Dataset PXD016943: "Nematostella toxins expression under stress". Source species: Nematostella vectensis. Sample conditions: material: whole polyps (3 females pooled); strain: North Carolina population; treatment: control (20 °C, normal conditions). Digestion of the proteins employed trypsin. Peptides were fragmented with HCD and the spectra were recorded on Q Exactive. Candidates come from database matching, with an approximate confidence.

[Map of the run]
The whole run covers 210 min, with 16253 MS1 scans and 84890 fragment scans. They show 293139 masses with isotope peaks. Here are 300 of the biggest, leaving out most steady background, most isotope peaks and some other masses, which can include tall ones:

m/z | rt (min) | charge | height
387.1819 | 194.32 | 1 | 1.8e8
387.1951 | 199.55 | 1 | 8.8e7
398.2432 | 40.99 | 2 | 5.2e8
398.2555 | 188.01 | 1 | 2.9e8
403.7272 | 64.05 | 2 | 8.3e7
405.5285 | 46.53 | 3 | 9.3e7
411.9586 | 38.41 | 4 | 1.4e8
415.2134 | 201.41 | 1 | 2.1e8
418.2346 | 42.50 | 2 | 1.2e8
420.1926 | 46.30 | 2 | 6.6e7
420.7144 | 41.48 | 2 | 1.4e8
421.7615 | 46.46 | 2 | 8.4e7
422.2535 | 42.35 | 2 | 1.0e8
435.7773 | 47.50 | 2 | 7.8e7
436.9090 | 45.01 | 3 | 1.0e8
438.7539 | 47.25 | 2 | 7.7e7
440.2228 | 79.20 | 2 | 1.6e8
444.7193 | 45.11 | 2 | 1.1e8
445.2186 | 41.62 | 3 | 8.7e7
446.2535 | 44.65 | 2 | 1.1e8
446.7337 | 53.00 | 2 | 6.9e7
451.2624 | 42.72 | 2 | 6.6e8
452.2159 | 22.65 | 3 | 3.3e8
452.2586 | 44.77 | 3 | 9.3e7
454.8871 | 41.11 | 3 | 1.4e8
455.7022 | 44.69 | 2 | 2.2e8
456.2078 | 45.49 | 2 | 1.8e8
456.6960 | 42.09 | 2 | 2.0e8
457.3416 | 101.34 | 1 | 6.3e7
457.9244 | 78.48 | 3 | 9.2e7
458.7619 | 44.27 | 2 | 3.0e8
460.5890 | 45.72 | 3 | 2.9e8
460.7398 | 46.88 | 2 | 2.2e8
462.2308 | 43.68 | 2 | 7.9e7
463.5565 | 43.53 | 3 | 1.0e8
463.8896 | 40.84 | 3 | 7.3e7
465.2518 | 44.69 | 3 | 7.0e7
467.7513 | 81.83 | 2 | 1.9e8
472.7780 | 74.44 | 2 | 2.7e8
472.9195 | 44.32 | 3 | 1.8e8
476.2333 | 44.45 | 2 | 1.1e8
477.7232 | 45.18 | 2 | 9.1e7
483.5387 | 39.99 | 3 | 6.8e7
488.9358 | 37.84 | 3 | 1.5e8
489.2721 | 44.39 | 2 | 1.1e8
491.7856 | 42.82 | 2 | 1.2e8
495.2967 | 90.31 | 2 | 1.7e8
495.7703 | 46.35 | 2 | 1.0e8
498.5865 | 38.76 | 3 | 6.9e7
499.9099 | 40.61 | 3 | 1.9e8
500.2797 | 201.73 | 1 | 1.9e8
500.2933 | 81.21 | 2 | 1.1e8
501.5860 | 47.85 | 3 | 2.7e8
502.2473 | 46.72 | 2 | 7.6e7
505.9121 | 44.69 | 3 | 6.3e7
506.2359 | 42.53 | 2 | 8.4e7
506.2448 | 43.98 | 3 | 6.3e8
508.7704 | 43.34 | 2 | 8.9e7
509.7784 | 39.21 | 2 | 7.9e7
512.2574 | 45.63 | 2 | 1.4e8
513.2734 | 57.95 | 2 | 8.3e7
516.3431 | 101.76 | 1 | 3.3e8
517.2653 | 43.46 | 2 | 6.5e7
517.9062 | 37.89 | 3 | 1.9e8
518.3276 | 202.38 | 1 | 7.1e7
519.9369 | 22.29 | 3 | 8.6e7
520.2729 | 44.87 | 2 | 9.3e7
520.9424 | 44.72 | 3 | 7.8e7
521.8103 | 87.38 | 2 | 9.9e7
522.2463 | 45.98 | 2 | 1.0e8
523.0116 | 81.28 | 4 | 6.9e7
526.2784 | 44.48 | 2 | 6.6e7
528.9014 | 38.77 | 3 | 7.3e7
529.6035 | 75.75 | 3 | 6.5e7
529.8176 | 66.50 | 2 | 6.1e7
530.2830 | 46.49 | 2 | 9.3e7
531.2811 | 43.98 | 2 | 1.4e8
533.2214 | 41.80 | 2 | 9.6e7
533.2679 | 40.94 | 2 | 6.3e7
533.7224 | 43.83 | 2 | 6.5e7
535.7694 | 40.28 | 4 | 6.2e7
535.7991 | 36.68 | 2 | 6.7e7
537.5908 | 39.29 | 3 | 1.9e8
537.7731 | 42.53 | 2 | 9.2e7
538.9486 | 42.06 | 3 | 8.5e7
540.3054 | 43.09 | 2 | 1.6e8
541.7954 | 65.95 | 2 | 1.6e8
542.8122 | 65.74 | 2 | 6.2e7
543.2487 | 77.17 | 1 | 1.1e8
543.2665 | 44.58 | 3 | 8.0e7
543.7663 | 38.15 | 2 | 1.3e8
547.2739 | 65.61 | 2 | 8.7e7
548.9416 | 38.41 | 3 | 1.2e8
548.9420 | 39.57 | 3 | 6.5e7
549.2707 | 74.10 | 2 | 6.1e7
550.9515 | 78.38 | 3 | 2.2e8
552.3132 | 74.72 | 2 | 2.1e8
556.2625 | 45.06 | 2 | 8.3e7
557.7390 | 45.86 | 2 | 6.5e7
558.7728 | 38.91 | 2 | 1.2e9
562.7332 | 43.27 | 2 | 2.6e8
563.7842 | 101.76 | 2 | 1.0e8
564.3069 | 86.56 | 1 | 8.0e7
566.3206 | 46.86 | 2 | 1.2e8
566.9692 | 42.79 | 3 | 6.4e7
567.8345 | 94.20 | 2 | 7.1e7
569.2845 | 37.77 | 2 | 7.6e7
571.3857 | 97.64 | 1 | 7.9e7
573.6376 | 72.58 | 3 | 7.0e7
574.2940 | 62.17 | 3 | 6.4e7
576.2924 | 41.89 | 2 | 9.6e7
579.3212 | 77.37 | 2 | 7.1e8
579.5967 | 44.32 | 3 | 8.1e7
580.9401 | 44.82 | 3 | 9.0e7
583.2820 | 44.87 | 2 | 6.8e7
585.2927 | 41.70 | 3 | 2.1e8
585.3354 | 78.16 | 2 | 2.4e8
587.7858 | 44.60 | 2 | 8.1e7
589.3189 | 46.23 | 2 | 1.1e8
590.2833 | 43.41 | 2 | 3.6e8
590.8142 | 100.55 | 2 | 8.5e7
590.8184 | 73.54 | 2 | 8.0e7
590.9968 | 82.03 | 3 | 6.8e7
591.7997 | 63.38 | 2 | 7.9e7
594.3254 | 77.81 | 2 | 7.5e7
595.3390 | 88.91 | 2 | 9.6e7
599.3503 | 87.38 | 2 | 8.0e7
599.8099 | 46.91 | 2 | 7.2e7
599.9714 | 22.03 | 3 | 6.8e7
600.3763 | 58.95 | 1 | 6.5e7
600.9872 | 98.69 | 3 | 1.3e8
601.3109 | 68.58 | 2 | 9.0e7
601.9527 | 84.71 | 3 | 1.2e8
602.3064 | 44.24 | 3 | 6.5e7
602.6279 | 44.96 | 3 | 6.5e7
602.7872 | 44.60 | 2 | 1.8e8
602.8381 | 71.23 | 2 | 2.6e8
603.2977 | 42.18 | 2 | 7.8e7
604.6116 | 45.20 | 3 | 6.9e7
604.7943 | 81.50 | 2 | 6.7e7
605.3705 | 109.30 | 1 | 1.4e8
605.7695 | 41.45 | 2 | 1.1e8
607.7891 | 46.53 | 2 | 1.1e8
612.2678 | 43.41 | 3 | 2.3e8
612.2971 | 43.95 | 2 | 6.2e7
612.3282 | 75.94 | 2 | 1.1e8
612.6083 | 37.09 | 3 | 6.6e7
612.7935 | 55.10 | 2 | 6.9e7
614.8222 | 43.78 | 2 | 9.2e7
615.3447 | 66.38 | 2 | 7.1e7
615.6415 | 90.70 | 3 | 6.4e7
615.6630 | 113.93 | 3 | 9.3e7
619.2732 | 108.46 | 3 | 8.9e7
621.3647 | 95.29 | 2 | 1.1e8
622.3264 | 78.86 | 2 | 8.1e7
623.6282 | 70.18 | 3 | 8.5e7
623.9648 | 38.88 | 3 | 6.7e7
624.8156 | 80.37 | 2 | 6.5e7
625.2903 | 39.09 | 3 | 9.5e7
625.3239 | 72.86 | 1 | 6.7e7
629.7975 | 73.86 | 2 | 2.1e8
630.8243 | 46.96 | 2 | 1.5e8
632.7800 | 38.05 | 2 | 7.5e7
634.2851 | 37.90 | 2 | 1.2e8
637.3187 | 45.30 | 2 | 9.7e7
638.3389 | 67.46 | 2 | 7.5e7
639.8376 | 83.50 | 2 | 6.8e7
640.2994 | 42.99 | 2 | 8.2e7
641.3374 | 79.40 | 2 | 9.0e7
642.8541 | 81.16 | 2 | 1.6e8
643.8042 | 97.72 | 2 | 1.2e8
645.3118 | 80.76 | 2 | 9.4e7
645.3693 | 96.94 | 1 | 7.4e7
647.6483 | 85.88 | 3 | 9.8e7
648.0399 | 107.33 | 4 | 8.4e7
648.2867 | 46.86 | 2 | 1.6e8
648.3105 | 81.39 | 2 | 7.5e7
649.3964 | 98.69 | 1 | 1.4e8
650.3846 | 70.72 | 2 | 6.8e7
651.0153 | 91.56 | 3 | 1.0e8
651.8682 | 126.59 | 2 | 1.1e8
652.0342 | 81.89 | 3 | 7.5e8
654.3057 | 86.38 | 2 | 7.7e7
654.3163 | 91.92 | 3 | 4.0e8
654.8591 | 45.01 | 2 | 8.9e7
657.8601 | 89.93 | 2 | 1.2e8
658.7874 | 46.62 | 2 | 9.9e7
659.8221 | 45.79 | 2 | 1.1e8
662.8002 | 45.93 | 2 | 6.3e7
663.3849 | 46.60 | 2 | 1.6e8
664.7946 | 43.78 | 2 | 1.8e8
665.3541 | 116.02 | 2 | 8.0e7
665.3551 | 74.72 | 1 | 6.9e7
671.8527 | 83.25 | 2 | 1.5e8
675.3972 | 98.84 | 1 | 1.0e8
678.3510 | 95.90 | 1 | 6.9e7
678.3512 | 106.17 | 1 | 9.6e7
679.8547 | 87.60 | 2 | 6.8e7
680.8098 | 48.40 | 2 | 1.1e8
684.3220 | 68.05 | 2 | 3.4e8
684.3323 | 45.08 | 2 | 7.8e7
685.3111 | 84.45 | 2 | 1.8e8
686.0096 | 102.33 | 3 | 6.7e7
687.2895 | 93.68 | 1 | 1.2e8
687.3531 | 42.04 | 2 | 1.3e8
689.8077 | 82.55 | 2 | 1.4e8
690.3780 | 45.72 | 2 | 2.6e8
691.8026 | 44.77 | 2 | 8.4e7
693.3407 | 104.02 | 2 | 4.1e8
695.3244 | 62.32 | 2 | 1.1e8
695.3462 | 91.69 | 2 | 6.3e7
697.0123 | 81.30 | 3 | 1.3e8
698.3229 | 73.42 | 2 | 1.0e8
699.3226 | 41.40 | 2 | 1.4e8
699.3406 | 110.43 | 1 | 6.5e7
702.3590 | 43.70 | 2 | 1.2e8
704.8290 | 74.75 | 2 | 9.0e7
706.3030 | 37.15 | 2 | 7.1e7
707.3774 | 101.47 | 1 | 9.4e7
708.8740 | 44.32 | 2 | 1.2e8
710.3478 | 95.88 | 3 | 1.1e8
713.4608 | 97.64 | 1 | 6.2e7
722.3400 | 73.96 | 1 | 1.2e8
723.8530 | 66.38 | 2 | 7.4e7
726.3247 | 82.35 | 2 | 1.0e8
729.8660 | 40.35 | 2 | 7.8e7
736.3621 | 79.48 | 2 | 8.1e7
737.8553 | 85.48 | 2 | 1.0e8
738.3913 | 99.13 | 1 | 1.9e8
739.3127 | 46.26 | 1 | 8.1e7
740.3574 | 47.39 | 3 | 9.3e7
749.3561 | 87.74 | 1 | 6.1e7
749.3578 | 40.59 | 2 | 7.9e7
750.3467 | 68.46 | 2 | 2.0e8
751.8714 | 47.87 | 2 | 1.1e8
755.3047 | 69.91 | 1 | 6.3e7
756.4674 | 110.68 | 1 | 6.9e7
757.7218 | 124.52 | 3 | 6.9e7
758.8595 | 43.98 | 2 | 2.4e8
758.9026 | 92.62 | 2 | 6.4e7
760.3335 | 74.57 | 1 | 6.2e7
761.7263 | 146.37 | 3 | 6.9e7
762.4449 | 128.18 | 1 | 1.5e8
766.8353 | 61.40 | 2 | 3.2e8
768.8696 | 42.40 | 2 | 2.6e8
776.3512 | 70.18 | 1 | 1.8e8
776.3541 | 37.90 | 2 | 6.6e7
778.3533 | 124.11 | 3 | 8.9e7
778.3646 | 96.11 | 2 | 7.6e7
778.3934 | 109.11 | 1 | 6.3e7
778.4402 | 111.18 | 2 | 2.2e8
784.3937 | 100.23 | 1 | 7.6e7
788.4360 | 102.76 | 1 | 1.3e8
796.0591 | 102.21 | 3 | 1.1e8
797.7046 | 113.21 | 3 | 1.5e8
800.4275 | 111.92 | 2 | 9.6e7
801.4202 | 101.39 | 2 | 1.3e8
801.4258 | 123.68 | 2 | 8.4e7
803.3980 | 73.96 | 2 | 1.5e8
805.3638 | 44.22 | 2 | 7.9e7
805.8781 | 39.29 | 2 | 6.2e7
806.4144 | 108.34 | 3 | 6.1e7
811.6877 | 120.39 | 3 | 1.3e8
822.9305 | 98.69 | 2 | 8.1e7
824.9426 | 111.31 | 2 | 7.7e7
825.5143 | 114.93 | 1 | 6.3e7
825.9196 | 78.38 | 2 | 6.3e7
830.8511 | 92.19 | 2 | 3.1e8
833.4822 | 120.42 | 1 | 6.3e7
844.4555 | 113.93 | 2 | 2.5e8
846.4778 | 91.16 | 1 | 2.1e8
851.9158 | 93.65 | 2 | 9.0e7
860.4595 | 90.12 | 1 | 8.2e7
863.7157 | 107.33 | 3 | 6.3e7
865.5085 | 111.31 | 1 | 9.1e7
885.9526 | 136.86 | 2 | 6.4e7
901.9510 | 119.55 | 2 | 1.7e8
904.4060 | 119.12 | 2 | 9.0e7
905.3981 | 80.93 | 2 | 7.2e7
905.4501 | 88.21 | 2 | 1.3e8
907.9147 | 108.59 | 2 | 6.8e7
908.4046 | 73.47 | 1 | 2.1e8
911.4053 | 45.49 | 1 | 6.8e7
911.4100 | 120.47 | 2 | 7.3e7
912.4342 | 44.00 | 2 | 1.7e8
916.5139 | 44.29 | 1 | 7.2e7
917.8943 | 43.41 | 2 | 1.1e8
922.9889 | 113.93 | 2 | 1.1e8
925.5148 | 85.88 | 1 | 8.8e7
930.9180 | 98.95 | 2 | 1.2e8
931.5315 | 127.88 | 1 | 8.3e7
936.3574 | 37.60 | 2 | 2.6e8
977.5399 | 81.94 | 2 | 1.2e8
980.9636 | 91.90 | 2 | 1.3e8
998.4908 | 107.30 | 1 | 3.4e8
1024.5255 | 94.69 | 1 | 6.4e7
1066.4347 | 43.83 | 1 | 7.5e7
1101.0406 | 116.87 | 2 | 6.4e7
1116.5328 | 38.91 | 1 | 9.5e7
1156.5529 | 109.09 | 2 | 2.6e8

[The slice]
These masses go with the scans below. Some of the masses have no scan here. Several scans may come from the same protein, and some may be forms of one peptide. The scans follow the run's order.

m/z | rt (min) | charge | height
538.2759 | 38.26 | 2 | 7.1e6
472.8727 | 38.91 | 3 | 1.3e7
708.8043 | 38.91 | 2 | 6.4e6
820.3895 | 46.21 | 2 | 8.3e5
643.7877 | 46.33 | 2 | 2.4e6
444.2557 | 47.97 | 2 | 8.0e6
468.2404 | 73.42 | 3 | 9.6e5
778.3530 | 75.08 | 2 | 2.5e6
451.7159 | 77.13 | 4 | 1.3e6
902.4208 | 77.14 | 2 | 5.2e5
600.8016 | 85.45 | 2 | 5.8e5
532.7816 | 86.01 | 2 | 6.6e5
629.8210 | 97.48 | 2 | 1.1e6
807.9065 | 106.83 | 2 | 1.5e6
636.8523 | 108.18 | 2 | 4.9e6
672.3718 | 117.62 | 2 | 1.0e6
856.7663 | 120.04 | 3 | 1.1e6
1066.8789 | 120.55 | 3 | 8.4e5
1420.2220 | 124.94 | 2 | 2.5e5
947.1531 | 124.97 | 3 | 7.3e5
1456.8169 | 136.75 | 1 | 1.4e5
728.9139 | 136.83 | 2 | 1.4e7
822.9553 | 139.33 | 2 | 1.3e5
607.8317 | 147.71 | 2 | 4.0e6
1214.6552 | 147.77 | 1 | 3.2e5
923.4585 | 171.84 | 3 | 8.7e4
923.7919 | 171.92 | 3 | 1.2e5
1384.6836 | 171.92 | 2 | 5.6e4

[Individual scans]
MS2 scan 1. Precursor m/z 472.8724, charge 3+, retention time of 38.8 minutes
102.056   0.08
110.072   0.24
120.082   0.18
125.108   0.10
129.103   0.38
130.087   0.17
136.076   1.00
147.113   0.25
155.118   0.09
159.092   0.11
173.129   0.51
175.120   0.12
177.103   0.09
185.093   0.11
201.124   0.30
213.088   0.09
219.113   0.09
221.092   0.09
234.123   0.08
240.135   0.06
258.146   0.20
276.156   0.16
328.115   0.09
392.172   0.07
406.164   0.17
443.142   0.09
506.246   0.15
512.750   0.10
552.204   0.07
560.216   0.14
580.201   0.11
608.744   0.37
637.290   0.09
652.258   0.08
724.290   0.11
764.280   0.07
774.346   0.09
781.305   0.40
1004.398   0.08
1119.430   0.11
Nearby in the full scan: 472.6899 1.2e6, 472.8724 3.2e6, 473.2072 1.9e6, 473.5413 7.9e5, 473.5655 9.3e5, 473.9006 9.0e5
Proposed peptide: LSPDDDHMTEEK [0.99]
Protein: Uncharacterized protein (NEMVEDRAFT_v1g167354, A7S7E1)
Peak annotations: immonium E = 102.06 | immonium H = 110.07 | y1-H2O = 129.10 | y1-NH3 = 130.09 | y1 = 147.11 | a2 = 173.13 | SP internal = 185.09 | b2 = 201.12 | PD internal = 213.09 | y2-H2O = 258.15 | y2 = 276.16 | PDD internal = 328.12 | y10³⁺ = 406.16 | PDDD internal = 443.14 | y4 = 506.25 | y9²⁺ = 560.22 | PDDDH internal = 580.20 | y10²⁺ = 608.74 | y5 = 637.29 | y11²⁺ = 652.26 | y6 = 774.35 | y8 = 1004.40 | y9 = 1119.43

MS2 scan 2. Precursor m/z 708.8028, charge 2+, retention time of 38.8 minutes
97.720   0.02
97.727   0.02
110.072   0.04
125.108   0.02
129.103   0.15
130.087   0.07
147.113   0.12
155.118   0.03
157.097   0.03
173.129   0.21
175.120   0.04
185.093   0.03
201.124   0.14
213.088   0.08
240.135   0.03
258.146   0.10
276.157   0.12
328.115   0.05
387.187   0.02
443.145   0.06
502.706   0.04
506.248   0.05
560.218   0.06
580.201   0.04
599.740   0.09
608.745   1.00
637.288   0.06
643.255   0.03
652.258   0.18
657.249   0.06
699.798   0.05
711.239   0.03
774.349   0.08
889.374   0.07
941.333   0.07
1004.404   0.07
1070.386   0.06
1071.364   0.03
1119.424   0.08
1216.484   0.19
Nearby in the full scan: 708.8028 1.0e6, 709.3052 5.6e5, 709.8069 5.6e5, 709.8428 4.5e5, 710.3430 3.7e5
The same neutral mass as scan 1, at another charge and at about the same time. The peaks in common include that scan's y4, y5, y6, y8, y9, y9²⁺, y10²⁺ and y11²⁺.
Proposed peptide: LSPDDDHMTEEK [0.99]
Protein: Uncharacterized protein (NEMVEDRAFT_v1g167354, A7S7E1)
Peak annotations: immonium H = 110.07 | y1-H2O = 129.10 | y1-NH3 = 130.09 | y1 = 147.11 | SP-CO internal = 157.10 | a2 = 173.13 | SP internal = 185.09 | b2 = 201.12 | PD internal = 213.09 | y2-H2O = 258.15 | y2 = 276.16 | PDD internal = 328.12 | y3-H2O = 387.19 | PDDD internal = 443.15 | y8²⁺ = 502.71 | y4 = 506.25 | y9²⁺ = 560.22 | PDDDH internal = 580.20 | y10-H2O²⁺ = 599.74 | y10²⁺ = 608.75 | y5 = 637.29 | b6 = 643.26 | y11²⁺ = 652.26 | prec-H2O²⁺ = 699.80 | PDDDHM internal = 711.24 | y6 = 774.35 | y7 = 889.37 | y8 = 1004.40 | y9 = 1119.42 | y10 = 1216.48

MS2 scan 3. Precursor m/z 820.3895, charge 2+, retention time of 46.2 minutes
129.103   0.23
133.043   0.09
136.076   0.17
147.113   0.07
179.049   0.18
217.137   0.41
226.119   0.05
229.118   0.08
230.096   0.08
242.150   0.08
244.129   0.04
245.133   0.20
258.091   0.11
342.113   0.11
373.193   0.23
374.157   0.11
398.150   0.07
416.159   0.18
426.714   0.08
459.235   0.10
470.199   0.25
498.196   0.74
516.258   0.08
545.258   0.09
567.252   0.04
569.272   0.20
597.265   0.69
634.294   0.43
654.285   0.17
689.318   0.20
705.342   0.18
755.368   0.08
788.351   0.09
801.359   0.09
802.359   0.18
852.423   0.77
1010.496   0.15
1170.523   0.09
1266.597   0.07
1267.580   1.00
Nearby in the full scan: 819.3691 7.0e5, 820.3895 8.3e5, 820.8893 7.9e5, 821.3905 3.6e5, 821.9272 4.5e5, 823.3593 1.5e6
Proposed peptide: MLQPC[Carbamidomethyl]GTPPQRPEE [0.99]
Protein: Splicing factor 3B subunit 5 (NEMVEDRAFT_v1g237113, A7SCP5)
Peak annotations: immonium C(cam) = 133.04 | a2 = 217.14 | QP internal = 226.12 | PC[Carbamidomethyl]-CO internal = 230.10 | LQ internal = 242.15 | b2 = 245.13 | PC[Carbamidomethyl] internal = 258.09 | b3 = 373.19 | y3 = 374.16 | PC[Carbamidomethyl]GT internal = 416.16 | y7²⁺ = 426.71 | y11²⁺ = 634.29 | y12-H2O²⁺ = 689.32 | y6 = 755.37 | b7 = 788.35 | y7 = 852.42 | y9 = 1010.50 | y10 = 1170.52 | y11 = 1267.58

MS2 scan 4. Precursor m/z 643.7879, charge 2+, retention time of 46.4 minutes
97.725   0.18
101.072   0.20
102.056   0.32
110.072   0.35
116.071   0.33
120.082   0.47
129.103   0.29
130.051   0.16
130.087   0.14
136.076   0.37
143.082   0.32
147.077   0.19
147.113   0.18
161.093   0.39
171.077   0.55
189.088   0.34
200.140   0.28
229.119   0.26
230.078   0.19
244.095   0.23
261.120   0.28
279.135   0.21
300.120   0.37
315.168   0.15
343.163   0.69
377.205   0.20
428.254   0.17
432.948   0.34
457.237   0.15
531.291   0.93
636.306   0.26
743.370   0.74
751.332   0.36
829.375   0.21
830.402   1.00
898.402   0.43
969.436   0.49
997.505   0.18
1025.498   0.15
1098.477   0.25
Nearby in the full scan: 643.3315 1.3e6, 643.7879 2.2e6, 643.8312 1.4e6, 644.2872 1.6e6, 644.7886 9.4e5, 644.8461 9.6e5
Proposed peptide: STEAFDMQTEK [0.99]
Protein: Uncharacterized protein (NEMVEDRAFT_v1g231809, A7RHG1)
Peak annotations: immonium Q = 101.07 | immonium E = 102.06 | immonium F = 120.08 | y1-H2O = 129.10 | y1-NH3 = 130.09 | y1 = 147.11 | a2 = 161.09 | b2-H2O = 171.08 | b2 = 189.09 | b3-H2O = 300.12 | y3 = 377.21 | y5 = 636.31 | y6 = 751.33 | y7 = 898.40 | y8 = 969.44 | y9 = 1098.48

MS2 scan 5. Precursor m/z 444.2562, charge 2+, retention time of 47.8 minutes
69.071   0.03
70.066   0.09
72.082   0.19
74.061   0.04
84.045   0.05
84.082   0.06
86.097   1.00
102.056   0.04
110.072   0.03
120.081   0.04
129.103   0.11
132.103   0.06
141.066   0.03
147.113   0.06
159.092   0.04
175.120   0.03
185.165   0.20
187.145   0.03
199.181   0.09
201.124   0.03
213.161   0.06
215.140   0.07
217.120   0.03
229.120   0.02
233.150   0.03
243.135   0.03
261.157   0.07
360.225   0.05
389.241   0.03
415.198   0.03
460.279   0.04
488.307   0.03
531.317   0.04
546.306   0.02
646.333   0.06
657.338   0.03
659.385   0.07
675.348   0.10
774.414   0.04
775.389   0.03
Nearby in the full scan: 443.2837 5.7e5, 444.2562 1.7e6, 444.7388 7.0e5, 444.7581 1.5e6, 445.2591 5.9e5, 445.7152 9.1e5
Proposed peptide: IVEWVNK [0.99]
Protein: Uncharacterized protein (NEMVEDRAFT_v1g167354, A7S7E1)
Peak annotations: immonium V = 72.08 | immonium E-H2O = 84.05 | immonium K-NH3 = 84.08 | immonium L/I = 86.10 | immonium E = 102.06 | y1-H2O = 129.10 | y1 = 147.11 | immonium W = 159.09 | a2 = 185.17 | VE-CO internal = 201.12 | b2 = 213.16 | VE internal = 229.12 | y2 = 261.16 | y3 = 360.23 | VEW internal = 415.20 | y4 = 546.31 | y5-H2O = 657.34 | y5 = 675.35 | y6 = 774.41

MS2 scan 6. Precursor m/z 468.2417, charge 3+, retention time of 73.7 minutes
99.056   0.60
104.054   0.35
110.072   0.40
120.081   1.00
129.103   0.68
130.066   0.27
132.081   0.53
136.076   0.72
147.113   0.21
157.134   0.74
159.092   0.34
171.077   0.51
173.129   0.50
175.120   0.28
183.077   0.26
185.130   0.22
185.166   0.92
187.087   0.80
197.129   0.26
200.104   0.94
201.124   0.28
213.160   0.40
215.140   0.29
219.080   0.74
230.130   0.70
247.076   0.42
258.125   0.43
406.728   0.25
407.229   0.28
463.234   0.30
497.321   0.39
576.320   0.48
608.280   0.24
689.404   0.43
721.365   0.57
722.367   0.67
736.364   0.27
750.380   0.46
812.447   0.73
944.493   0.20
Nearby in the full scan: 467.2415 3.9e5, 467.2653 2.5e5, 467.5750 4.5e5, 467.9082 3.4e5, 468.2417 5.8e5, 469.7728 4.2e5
Proposed peptide: AWAQMPSMPKPR picked at isotope +3 [0.65]
Protein: Uncharacterized protein (NEMVEDRAFT_v1g231809, A7RHG1), if the peptide is right
Peak annotations: immonium M = 104.05 | immonium W = 159.09 | y1 = 175.12 | a2 = 230.13 | b2 = 258.13 | y7²⁺ = 406.73 | y7²⁺ isotope = 407.23 | y4 = 497.32 | y7 = 812.45

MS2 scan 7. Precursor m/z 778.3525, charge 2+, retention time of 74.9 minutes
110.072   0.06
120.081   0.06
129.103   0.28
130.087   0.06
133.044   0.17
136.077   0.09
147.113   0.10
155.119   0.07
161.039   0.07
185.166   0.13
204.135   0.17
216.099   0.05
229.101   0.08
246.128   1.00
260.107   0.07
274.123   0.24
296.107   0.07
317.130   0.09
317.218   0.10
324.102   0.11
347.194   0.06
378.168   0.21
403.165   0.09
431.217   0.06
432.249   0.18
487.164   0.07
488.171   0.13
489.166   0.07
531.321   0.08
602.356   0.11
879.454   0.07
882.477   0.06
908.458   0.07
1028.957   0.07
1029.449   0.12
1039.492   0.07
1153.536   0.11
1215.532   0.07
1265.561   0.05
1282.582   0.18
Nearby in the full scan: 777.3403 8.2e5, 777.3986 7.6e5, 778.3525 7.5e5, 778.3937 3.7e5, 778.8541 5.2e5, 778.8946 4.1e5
Proposed peptide: C[Carbamidomethyl]IENC[Carbamidomethyl]NYAVDLGK [0.99]
Protein: Uncharacterized protein (NEMVEDRAFT_v1g167354, A7S7E1)
Peak annotations: y1-H2O = 129.10 | y1-NH3 = 130.09 | a1 = 133.04 | immonium Y = 136.08 | y1 = 147.11 | y2 = 204.14 | a2 = 246.13 | b2 = 274.12 | y3 = 317.22 | b3 = 403.17 | y4 = 432.25 | y5 = 531.32 | y6 = 602.36 | y8 = 879.45 | y9 = 1039.49 | y10 = 1153.54 | y11-NH3 = 1265.56 | y11 = 1282.58

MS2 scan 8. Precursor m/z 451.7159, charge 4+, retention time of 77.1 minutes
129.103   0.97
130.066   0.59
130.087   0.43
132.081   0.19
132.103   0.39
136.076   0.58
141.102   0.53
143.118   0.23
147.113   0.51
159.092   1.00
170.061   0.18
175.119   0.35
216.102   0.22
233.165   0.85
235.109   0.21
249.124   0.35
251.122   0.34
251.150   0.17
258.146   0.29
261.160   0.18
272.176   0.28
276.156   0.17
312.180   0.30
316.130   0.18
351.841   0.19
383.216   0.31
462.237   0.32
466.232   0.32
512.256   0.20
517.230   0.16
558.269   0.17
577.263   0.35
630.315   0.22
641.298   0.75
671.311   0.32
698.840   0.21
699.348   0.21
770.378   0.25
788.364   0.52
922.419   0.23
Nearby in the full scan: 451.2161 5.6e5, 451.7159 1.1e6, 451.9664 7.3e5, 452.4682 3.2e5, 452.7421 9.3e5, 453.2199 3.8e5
Proposed peptide: MFEHIRPGC[Carbamidomethyl]VDWEK [0.99]
Protein: Uncharacterized protein (NEMVEDRAFT_v1g167354, A7S7E1)
Peak annotations: y1-H2O = 129.10 | y1-NH3 = 130.09 | y1 = 147.11 | immonium W = 159.09 | a2 = 251.12 | y2-H2O = 258.15 | y2 = 276.16 | y3 = 462.24 | y11³⁺ = 466.23 | y13³⁺ = 558.27 | y4 = 577.26 | y10²⁺ = 630.32 | y11²⁺ = 698.84 | y11²⁺ isotope = 699.35

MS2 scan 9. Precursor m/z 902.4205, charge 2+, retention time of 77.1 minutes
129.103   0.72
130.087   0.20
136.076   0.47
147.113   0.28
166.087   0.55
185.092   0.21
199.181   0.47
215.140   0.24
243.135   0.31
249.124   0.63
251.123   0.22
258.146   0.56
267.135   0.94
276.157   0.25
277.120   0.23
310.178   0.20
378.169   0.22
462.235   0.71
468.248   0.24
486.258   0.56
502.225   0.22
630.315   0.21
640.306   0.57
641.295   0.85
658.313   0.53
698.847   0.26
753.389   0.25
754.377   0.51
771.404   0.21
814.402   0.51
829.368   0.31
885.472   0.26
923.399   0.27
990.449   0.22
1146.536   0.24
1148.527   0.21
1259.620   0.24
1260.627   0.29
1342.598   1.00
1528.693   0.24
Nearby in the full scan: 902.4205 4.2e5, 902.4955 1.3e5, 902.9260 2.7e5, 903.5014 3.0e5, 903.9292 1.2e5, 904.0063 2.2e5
Same neutral mass as scan 8, at another charge and at about the same time. The peaks in common include scan 8's y1, y2, y3, y10²⁺ and y11²⁺.
Proposed peptide: MFEHIRPGC[Carbamidomethyl]VDWEK [0.90]
Protein: Uncharacterized protein (NEMVEDRAFT_v1g167354, A7S7E1)
Peak annotations: y1-H2O = 129.10 | y1-NH3 = 130.09 | y1 = 147.11 | a2 = 251.12 | y2-H2O = 258.15 | y2 = 276.16 | y3 = 462.24 | y10²⁺ = 630.32 | b5 = 658.31 | y11²⁺ = 698.85 | b6 = 814.40 | b13²⁺ = 829.37 | y8 = 990.45 | y9 = 1146.54 | y10 = 1259.62 | y10 isotope = 1260.63 | b11 = 1342.60 | b12 = 1528.69

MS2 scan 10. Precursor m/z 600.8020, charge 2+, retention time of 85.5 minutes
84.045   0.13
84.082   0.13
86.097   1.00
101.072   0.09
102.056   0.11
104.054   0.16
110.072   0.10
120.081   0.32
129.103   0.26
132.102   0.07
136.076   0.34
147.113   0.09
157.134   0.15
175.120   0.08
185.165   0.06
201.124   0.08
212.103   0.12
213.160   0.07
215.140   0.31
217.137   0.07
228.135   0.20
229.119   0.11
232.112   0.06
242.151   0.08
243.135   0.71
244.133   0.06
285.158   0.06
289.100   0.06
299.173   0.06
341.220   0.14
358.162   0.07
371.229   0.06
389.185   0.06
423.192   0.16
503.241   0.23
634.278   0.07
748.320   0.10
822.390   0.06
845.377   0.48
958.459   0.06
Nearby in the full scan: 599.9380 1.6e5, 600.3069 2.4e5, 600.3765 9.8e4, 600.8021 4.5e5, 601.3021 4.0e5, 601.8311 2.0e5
Proposed peptide: LELPNMPC[Carbamidomethyl]AR [0.99]
Protein: Uncharacterized protein (NEMVEDRAFT_v1g231809, A7RHG1)
Peak annotations: immonium E-H2O = 84.05 | immonium L/I = 86.10 | immonium E = 102.06 | immonium M = 104.05 | y1 = 175.12 | PN internal = 212.10 | a2 = 215.14 | b2 = 243.14 | y7²⁺ = 423.19 | y4 = 503.24 | y5 = 634.28 | y6 = 748.32 | y7 = 845.38 | y8 = 958.46

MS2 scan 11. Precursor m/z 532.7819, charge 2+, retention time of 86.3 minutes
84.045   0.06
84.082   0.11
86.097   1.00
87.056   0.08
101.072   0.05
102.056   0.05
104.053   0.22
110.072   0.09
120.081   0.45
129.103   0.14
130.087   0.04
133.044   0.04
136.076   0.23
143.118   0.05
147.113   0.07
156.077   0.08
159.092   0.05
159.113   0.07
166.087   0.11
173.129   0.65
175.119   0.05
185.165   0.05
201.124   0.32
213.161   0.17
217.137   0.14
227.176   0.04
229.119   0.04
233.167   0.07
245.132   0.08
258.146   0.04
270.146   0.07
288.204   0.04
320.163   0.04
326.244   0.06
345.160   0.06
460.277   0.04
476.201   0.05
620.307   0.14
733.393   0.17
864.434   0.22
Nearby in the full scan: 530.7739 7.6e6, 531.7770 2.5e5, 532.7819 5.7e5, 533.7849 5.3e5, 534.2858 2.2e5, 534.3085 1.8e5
Proposed peptide: SLMLC[Carbamidomethyl]ALEK [0.99]
Protein: Uncharacterized protein (NEMVEDRAFT_v1g167354, A7S7E1)
Peak annotations: immonium E-H2O = 84.05 | immonium K-NH3 = 84.08 | immonium L/I = 86.10 | immonium E = 102.06 | immonium M = 104.05 | y1-H2O = 129.10 | y1-NH3 = 130.09 | immonium C(cam) = 133.04 | y1 = 147.11 | a2 = 173.13 | b2 = 201.12 | LM-CO internal = 217.14 | LM internal = 245.13 | y2-H2O = 258.15 | LC[Carbamidomethyl]A internal = 345.16 | y4 = 460.28 | MLC[Carbamidomethyl]A internal = 476.20 | y5 = 620.31 | y6 = 733.39 | y7 = 864.43

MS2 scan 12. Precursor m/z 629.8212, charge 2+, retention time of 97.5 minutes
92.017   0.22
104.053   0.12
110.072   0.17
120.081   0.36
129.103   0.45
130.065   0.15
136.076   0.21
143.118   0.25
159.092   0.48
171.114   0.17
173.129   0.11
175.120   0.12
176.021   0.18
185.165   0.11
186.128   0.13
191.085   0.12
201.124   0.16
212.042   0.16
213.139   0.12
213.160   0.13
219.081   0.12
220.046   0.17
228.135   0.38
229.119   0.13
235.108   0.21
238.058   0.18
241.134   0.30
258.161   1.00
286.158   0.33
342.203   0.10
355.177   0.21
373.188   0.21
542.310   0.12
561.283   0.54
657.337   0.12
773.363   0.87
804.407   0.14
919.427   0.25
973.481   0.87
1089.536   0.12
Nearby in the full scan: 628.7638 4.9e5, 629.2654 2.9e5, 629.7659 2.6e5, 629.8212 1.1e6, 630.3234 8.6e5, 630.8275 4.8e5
Proposed peptide: WVSLPDMPSAR [0.99]
Protein: Uncharacterized protein (NEMVEDRAFT_v1g231809, A7RHG1)
Peak annotations: immonium M = 104.05 | immonium W = 159.09 | SL-CO internal = 173.13 | y1 = 175.12 | SL internal = 201.12 | a2 = 258.16 | b2 = 286.16 | b3-H2O = 355.18 | b3 = 373.19 | y5 = 561.28 | y7 = 773.36 | y9 = 973.48

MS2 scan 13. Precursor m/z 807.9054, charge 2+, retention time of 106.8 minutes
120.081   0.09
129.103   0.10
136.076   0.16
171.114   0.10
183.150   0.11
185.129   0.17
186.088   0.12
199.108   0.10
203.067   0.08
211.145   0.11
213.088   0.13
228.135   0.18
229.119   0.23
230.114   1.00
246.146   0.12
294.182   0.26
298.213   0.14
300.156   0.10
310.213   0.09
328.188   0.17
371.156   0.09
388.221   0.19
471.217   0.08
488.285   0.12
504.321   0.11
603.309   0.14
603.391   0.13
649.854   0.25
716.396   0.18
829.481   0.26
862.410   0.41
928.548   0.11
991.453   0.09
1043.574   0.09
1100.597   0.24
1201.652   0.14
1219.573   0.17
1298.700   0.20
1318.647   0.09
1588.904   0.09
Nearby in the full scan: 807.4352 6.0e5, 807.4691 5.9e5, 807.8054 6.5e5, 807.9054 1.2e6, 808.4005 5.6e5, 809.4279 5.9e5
Proposed peptide: SDNPTGDVLLDEALR [0.99]
Protein: Golgi phosphoprotein 3 (NEMVEDRAFT_v1g181456, A7RSE7)
Peak annotations: b2 = 203.07 | DVL internal = 328.19 | PTGD internal = 371.16 | y4 = 488.29 | y5 = 603.31 | y12²⁺ = 649.85 | y6 = 716.40 | y7 = 829.48 | y8 = 928.55 | y9 = 1043.57 | y10 = 1100.60 | y11 = 1201.65 | y12 = 1298.70

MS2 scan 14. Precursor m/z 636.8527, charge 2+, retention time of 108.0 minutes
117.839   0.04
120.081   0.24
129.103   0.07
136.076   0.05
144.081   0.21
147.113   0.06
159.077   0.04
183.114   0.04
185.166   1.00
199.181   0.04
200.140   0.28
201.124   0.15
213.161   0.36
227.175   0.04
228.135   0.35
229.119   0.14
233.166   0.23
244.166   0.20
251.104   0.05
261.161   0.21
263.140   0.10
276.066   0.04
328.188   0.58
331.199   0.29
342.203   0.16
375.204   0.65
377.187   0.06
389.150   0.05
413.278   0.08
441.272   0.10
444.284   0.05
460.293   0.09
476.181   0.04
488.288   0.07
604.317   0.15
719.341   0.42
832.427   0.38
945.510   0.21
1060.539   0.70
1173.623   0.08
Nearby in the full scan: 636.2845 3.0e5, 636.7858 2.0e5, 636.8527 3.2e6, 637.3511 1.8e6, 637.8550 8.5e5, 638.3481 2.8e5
Proposed peptide: VLDLIDC[Carbamidomethyl]ISPK [0.99]
Protein: Uncharacterized protein (NEMVEDRAFT_v1g167354, A7S7E1)
Peak annotations: y1-H2O = 129.10 | y1 = 147.11 | IS-H2O internal = 183.11 | a2 = 185.17 | LI-CO internal = 199.18 | IS internal = 201.12 | b2 = 213.16 | LI internal = 227.18 | LD internal = 229.12 | y2 = 244.17 | DC[Carbamidomethyl] internal = 276.07 | b3 = 328.19 | y3 = 331.20 | LDL internal = 342.20 | IDC[Carbamidomethyl] internal = 389.15 | a4 = 413.28 | b4 = 441.27 | y4 = 444.28 | DC[Carbamidomethyl]IS internal = 476.18 | y5 = 604.32 | y6 = 719.34 | y7 = 832.43 | y8 = 945.51 | y9 = 1060.54 | y10 = 1173.62

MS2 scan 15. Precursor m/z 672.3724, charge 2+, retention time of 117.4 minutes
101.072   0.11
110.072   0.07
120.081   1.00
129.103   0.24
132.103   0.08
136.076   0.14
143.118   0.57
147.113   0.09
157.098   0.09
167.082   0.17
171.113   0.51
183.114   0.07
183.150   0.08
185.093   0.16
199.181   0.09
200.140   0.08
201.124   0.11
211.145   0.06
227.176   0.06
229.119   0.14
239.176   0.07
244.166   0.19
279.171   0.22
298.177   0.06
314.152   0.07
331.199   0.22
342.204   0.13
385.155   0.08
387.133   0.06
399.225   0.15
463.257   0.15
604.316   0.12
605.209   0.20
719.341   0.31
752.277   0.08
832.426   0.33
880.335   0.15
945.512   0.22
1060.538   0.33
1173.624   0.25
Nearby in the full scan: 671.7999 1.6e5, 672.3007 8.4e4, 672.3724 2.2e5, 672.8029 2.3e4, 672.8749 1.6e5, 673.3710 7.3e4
Relative to scan 14, the neutral mass is about 71.04 Da heavier. Shared peaks include that scan's y2, y3, y5, y6, y7, y8, y9 and y10. Shifted by that mass: scan 14's b3 to 399.23 (b4 here).
Proposed peptide: AVLDLIDC[Carbamidomethyl]ISPK [0.99]
Protein: Uncharacterized protein (NEMVEDRAFT_v1g167354, A7S7E1)
Peak annotations: y1-H2O = 129.10 | a2 = 143.12 | y1 = 147.11 | SP-CO internal = 157.10 | SP-H2O internal = 167.08 | b2 = 171.11 | IS-H2O internal = 183.11 | SP internal = 185.09 | LI-CO internal = 199.18 | IS internal = 201.12 | LI internal = 227.18 | LD internal = 229.12 | y2 = 244.17 | ISP internal = 298.18 | y3 = 331.20 | LDL internal = 342.20 | b4 = 399.23 | y5 = 604.32 | y6 = 719.34 | y7 = 832.43 | y8 = 945.51 | y9 = 1060.54 | y10 = 1173.62

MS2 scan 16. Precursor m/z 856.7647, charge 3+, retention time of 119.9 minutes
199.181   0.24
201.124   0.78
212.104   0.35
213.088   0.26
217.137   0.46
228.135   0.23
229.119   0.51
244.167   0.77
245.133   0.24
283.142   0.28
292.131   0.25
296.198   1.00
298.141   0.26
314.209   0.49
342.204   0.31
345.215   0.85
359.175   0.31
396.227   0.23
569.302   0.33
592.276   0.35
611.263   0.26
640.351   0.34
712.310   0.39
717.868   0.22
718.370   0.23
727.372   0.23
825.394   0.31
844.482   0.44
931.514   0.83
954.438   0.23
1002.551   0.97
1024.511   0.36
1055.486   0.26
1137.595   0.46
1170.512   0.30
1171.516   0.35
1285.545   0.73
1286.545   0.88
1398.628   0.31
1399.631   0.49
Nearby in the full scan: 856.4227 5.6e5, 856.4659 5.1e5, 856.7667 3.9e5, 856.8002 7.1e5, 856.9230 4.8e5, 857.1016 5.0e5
Proposed peptide: MINPALINPDPLSDEDKLPNAQY [0.60]
Protein: Uncharacterized protein (NEMVEDRAFT_v1g167354, A7S7E1), if the peptide is right
Peak annotations: a2 = 217.14 | b2 = 245.13 | y2-H2O = 292.13 | b3 = 359.18 | y5 = 592.28 | b6 = 640.35

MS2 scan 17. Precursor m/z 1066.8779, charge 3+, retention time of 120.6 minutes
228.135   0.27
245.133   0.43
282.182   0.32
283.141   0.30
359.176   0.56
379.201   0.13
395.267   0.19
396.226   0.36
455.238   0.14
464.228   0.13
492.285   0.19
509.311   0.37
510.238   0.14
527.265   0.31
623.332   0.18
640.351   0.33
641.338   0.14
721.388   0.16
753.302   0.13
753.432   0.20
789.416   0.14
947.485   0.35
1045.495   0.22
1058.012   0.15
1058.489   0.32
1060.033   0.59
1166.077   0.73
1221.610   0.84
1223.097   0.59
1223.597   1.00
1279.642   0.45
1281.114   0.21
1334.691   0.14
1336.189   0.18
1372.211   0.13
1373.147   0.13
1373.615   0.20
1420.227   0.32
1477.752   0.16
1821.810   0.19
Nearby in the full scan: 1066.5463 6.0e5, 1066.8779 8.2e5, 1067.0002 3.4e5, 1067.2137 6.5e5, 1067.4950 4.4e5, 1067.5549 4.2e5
Proposed peptide: MINPALINPDPLSDEDKLPNAQYAISMAR picked at isotope +1 [0.90]
Protein: Uncharacterized protein (NEMVEDRAFT_v1g167354, A7S7E1)
Peak annotations: IN internal = 228.14 | b2 = 245.13 | PAL internal = 282.18 | NPA internal = 283.14 | b3 = 359.18 | PALI internal = 395.27 | INPA internal = 396.23 | y4 = 464.23 | PALIN internal = 509.31 | b5-NH3 = 510.24 | b5 = 527.27 | b6-NH3 = 623.33 | b6 = 640.35 | b7 = 753.43 | y14²⁺ = 789.42 | y19²⁺ = 1060.03 | y21²⁺ = 1166.08 | y11 = 1221.61 | y22²⁺ = 1223.10 | y22²⁺ isotope = 1223.60 | y23²⁺ = 1279.64 | y12 = 1334.69 | y24²⁺ = 1336.19 | y26²⁺ = 1420.23

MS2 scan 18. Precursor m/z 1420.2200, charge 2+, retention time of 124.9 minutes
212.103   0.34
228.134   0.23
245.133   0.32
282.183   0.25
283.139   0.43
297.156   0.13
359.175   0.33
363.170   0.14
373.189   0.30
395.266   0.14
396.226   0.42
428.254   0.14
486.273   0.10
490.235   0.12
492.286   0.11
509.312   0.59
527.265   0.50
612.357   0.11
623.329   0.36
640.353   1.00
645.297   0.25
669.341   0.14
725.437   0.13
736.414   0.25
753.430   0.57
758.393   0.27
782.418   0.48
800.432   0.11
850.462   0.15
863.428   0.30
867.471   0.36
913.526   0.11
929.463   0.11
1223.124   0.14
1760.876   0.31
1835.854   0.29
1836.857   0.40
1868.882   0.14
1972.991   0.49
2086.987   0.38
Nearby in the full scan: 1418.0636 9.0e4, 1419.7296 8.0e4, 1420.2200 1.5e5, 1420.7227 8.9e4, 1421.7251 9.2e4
Proposed peptide: MINPALINPDPLSDEDKLPNAQYAIS [0.90]
Protein: Uncharacterized protein (NEMVEDRAFT_v1g167354, A7S7E1)
Peak annotations: NP internal = 212.10 | IN internal = 228.13 | b2 = 245.13 | PAL internal = 282.18 | NPA internal = 283.14 | b3 = 359.18 | AQY internal = 363.17 | PALI internal = 395.27 | INPA internal = 396.23 | PALIN internal = 509.31 | b5 = 527.27 | a6 = 612.36 | b6-NH3 = 623.33 | b6 = 640.35 | PNAQYA internal = 645.30 | a7 = 725.44 | b7-NH3 = 736.41 | b7 = 753.43 | b8-NH3 = 850.46 | y8 = 863.43 | b8 = 867.47 | y17-H2O²⁺ = 929.46 | y16 = 1760.88 | y19 = 2086.99

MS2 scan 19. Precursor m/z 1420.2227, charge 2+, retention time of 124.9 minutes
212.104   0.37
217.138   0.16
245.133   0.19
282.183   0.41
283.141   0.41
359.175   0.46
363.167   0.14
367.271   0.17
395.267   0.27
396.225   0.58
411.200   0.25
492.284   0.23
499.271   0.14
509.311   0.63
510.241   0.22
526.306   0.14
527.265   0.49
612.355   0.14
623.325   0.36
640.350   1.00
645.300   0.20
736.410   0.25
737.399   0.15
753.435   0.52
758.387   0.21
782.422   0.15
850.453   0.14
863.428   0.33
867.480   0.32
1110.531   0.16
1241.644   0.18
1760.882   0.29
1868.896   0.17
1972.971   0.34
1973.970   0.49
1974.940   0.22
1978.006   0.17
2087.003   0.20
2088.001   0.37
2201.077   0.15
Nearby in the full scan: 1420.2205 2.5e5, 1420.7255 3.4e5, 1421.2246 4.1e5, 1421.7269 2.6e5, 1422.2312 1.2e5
Same precursor as scan 18 and at about the same time. The peaks in common include scan 18's b3, b5, b6, b7, b8, y8, y16 and y19.
Proposed peptide: MINPALINPDPLSDEDKLPNAQYAIS [0.90]
Protein: Uncharacterized protein (NEMVEDRAFT_v1g167354, A7S7E1)
Peak annotations: NP internal = 212.10 | a2 = 217.14 | b2 = 245.13 | PAL internal = 282.18 | NPA internal = 283.14 | b3 = 359.18 | AQY internal = 363.17 | PALI internal = 395.27 | INPA internal = 396.23 | PNAQ internal = 411.20 | a5 = 499.27 | PALIN internal = 509.31 | b5-NH3 = 510.24 | b5 = 527.27 | a6 = 612.36 | b6-NH3 = 623.33 | b6 = 640.35 | PNAQYA internal = 645.30 | b7-NH3 = 736.41 | b7 = 753.44 | b8-NH3 = 850.45 | y8 = 863.43 | b8 = 867.48 | y16 = 1760.88 | y18 = 1972.97 | y18 isotope = 1973.97 | y19 = 2087.00 | y19 isotope = 2088.00

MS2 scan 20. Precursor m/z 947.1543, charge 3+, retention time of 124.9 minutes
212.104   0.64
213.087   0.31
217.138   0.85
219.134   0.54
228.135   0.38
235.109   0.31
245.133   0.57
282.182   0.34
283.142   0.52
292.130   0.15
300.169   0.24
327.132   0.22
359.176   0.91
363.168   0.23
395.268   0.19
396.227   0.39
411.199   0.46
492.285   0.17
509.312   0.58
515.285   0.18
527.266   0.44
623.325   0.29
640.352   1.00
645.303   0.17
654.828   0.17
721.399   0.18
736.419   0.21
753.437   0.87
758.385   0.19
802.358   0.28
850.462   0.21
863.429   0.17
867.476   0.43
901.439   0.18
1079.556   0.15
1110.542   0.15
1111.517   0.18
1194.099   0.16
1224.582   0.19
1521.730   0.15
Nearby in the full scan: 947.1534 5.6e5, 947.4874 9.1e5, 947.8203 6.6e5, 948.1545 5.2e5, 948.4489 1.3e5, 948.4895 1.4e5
Same neutral mass as scan 19, at another charge and at about the same time. Shared peaks include scan 19's b2, b3, b5, b6, b7, b8 and y8.
Proposed peptide: MINPALINPDPLSDEDKLPNAQYAIS [0.90]
Protein: Uncharacterized protein (NEMVEDRAFT_v1g167354, A7S7E1)
Peak annotations: NP internal = 212.10 | PD internal = 213.09 | a2 = 217.14 | y2 = 219.13 | IN internal = 228.14 | YA internal = 235.11 | b2 = 245.13 | PAL internal = 282.18 | NPA internal = 283.14 | QY internal = 292.13 | NPD internal = 327.13 | b3 = 359.18 | AQY internal = 363.17 | PALI internal = 395.27 | INPA internal = 396.23 | PNAQ internal = 411.20 | PALIN internal = 509.31 | b5 = 527.27 | b6-NH3 = 623.33 | b6 = 640.35 | PNAQYA internal = 645.30 | b7 = 753.44 | y8 = 863.43 | b8 = 867.48 | b10 = 1079.56 | b22²⁺ = 1194.10

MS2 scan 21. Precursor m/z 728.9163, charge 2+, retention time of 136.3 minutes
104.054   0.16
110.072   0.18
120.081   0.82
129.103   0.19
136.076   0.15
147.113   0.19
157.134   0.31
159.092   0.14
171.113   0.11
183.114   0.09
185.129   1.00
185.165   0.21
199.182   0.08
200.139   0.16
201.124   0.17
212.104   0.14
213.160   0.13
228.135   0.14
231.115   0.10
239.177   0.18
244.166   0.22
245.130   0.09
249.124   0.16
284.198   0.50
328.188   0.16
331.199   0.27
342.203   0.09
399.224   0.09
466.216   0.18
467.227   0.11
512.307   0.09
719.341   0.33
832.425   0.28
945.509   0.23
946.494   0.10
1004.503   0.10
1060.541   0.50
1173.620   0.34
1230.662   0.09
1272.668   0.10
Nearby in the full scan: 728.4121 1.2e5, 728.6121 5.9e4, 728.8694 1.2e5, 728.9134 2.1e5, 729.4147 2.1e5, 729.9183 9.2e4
Against scan 15, this peptide measures about 113.09 Da heavier. Recurring here: that scan's y1, y2, y3, y6, y7, y8, y9 and y10. Moved by the same mass: scan 15's b2 to 284.20 (b3 here), b4 to 512.31 (b5 here).
Proposed peptide: LAVLDLIDC[Carbamidomethyl]ISPK [0.99]
Protein: Uncharacterized protein (NEMVEDRAFT_v1g167354, A7S7E1)
Peak annotations: y1-H2O = 129.10 | y1 = 147.11 | a2 = 157.13 | AV internal = 171.11 | IS-H2O internal = 183.11 | b2 = 185.13 | VL-CO internal = 185.17 | IS internal = 201.12 | VL internal = 213.16 | y2 = 244.17 | b3 = 284.20 | VLD internal = 328.19 | y3 = 331.20 | LDL internal = 342.20 | AVLD internal = 399.22 | b5 = 512.31 | y6 = 719.34 | y7 = 832.43 | y8 = 945.51 | y9 = 1060.54 | y10 = 1173.62

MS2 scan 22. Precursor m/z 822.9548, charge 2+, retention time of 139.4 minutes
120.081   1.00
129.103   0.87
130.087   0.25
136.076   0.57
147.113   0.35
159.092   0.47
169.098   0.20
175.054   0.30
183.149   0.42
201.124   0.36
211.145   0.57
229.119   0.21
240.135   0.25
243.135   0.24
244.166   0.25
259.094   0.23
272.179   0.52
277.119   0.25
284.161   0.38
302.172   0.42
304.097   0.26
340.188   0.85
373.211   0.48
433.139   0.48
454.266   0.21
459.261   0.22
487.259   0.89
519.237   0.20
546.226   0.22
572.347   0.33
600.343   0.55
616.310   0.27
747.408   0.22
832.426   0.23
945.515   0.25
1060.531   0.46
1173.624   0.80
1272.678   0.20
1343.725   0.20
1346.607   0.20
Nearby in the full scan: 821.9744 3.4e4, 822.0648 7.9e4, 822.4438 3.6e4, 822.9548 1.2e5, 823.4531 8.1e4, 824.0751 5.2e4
Compared with scan 21, this peptide measures about 188.08 Da heavier. The peaks in common include scan 21's y1, y2, y7, y8, y9 and y10. Moved by the same mass: that scan's b2 to 373.21 (b4 here).
Proposed peptide: TSLAVLDLIDC[Carbamidomethyl]ISPK [0.99]
Protein: Uncharacterized protein (NEMVEDRAFT_v1g167354, A7S7E1)
Peak annotations: y1-H2O = 129.10 | y1-NH3 = 130.09 | y1 = 147.11 | y2 = 244.17 | b3-H2O = 284.16 | b3 = 302.17 | b4 = 373.21 | b5-H2O = 454.27 | y7 = 832.43 | y8 = 945.52 | y9 = 1060.53 | y10 = 1173.62 | y11 = 1272.68 | y12 = 1343.73

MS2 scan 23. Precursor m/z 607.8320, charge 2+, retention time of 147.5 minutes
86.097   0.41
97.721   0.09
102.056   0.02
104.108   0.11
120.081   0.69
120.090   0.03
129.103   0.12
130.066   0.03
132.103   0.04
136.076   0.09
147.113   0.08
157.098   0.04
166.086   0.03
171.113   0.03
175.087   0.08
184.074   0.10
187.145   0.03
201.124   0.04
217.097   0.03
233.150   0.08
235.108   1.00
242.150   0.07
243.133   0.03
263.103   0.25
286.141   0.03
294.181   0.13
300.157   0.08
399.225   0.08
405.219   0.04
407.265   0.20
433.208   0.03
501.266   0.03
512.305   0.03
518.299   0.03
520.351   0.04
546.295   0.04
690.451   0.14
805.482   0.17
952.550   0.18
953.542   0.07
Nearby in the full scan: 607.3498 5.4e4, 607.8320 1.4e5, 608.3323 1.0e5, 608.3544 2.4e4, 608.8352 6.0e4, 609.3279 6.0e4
Proposed peptide: DFFDGIILFK [0.99]
Protein: Uncharacterized protein (NEMVEDRAFT_v1g167354, A7S7E1)
Peak annotations: immonium L/I = 86.10 | immonium F = 120.08 | y1-H2O = 129.10 | y1 = 147.11 | GI internal = 171.11 | a2 = 235.11 | b2 = 263.10 | DGI internal = 286.14 | y2 = 294.18 | DGII internal = 399.23 | y3 = 407.27 | FDGI internal = 433.21 | y4 = 520.35 | y6 = 690.45 | y7 = 805.48 | y8 = 952.55

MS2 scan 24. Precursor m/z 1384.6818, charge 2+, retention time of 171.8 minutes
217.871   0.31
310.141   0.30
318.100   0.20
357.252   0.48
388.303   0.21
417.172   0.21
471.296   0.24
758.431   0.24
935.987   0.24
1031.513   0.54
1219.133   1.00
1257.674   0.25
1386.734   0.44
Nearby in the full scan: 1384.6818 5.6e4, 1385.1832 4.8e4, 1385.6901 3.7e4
Proposed peptide: ESDPPDTVQNWIELLSGETWNPLK [0.90]
Protein: Golgi phosphoprotein 3 (NEMVEDRAFT_v1g181456, A7RSE7)
Peak annotations: DPP internal = 310.14 | y3 = 357.25 | y4 = 471.30 | y6 = 758.43 | y9 = 1031.51 | y21²⁺ = 1219.13 | y12 = 1386.73

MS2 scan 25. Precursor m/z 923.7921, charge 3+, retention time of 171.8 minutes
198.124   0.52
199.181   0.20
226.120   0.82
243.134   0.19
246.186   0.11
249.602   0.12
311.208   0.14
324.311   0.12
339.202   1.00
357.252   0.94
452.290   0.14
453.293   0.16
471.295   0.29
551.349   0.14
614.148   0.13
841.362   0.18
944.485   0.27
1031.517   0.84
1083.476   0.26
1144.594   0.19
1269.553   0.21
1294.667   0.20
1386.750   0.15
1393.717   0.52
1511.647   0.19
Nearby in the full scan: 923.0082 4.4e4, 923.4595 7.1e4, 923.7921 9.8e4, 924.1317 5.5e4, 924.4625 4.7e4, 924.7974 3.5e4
Proposed peptide: ESDPPDTVQNWIELLSGETWNPLK picked at isotope +1 [0.90]
Protein: Golgi phosphoprotein 3 (NEMVEDRAFT_v1g181456, A7RSE7)
Peak annotations: IE internal = 243.13 | y3 = 357.25 | y4 = 471.30 | b8 = 841.36 | y8 = 944.49 | y9 = 1031.52 | b10 = 1083.48 | y10 = 1144.59 | b11 = 1269.55 | y12 = 1386.75 | b13 = 1511.65

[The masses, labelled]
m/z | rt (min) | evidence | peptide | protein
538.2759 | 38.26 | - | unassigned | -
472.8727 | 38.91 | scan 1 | LSPDDDHMTEEK | Uncharacterized protein (A7S7E1)
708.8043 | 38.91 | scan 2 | LSPDDDHMTEEK | Uncharacterized protein (A7S7E1)
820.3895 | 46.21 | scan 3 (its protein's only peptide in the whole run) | MLQPC[Carbamidomethyl]GTPPQRPEE | Splicing factor 3B subunit 5 (A7SCP5) (rests on one peptide)
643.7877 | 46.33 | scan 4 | STEAFDMQTEK | Uncharacterized protein (A7RHG1)
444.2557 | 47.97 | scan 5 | IVEWVNK | Uncharacterized protein (A7S7E1)
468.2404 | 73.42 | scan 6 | AWAQMPSMPKPR picked at isotope +3 (uncertain) | Uncharacterized protein (A7RHG1), if the peptide is right
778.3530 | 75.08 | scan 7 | C[Carbamidomethyl]IENC[Carbamidomethyl]NYAVDLGK | Uncharacterized protein (A7S7E1)
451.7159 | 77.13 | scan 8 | MFEHIRPGC[Carbamidomethyl]VDWEK | Uncharacterized protein (A7S7E1)
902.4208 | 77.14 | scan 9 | MFEHIRPGC[Carbamidomethyl]VDWEK | Uncharacterized protein (A7S7E1)
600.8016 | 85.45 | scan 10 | LELPNMPC[Carbamidomethyl]AR | Uncharacterized protein (A7RHG1)
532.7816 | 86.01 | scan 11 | SLMLC[Carbamidomethyl]ALEK | Uncharacterized protein (A7S7E1)
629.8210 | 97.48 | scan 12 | WVSLPDMPSAR | Uncharacterized protein (A7RHG1)
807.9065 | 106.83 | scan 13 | SDNPTGDVLLDEALR | Golgi phosphoprotein 3 (A7RSE7)
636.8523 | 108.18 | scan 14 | VLDLIDC[Carbamidomethyl]ISPK | Uncharacterized protein (A7S7E1)
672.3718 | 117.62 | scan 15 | AVLDLIDC[Carbamidomethyl]ISPK | Uncharacterized protein (A7S7E1)
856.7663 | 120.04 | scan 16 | MINPALINPDPLSDEDKLPNAQY (uncertain) | Uncharacterized protein (A7S7E1), if the peptide is right
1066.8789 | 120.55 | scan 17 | MINPALINPDPLSDEDKLPNAQYAISMAR picked at isotope +1 | Uncharacterized protein (A7S7E1)
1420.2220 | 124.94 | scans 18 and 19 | MINPALINPDPLSDEDKLPNAQYAIS | Uncharacterized protein (A7S7E1)
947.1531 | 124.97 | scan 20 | MINPALINPDPLSDEDKLPNAQYAIS | Uncharacterized protein (A7S7E1)
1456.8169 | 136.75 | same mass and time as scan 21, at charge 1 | LAVLDLIDC[Carbamidomethyl]ISPK | Uncharacterized protein (A7S7E1)
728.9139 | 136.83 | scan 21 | LAVLDLIDC[Carbamidomethyl]ISPK | Uncharacterized protein (A7S7E1)
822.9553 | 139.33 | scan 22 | TSLAVLDLIDC[Carbamidomethyl]ISPK | Uncharacterized protein (A7S7E1)
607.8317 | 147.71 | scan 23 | DFFDGIILFK | Uncharacterized protein (A7S7E1)
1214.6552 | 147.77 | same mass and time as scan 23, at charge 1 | DFFDGIILFK | Uncharacterized protein (A7S7E1)
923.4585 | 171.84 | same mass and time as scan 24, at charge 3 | ESDPPDTVQNWIELLSGETWNPLK | Golgi phosphoprotein 3 (A7RSE7)
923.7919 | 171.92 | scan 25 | ESDPPDTVQNWIELLSGETWNPLK picked at isotope +1 | Golgi phosphoprotein 3 (A7RSE7)
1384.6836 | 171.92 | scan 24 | ESDPPDTVQNWIELLSGETWNPLK | Golgi phosphoprotein 3 (A7RSE7)

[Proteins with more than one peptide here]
- Scans 1, 2, 5, 7, 8, 9, 11, 14, 15, 17, 18, 19, 20, 21, 22 and 23: 12 peptides of Uncharacterized protein (NEMVEDRAFT_v1g167354, A7S7E1). These scans cover residues 432-455, 474-486, 527-545, 569-612 and 639-647 of its 656 residues. Scan 16 may belong here too.
- Scans 4, 10 and 12: 3 peptides of Uncharacterized protein (NEMVEDRAFT_v1g231809, A7RHG1). These scans cover residues 123-144 and 230-239 of its 299 residues. Scan 6 may belong here too.
- Scans 13, 24 and 25: 2 peptides of Golgi phosphoprotein 3 (NEMVEDRAFT_v1g181456, A7RSE7). These scans cover residues 110-124 and 128-151 of its 284 residues.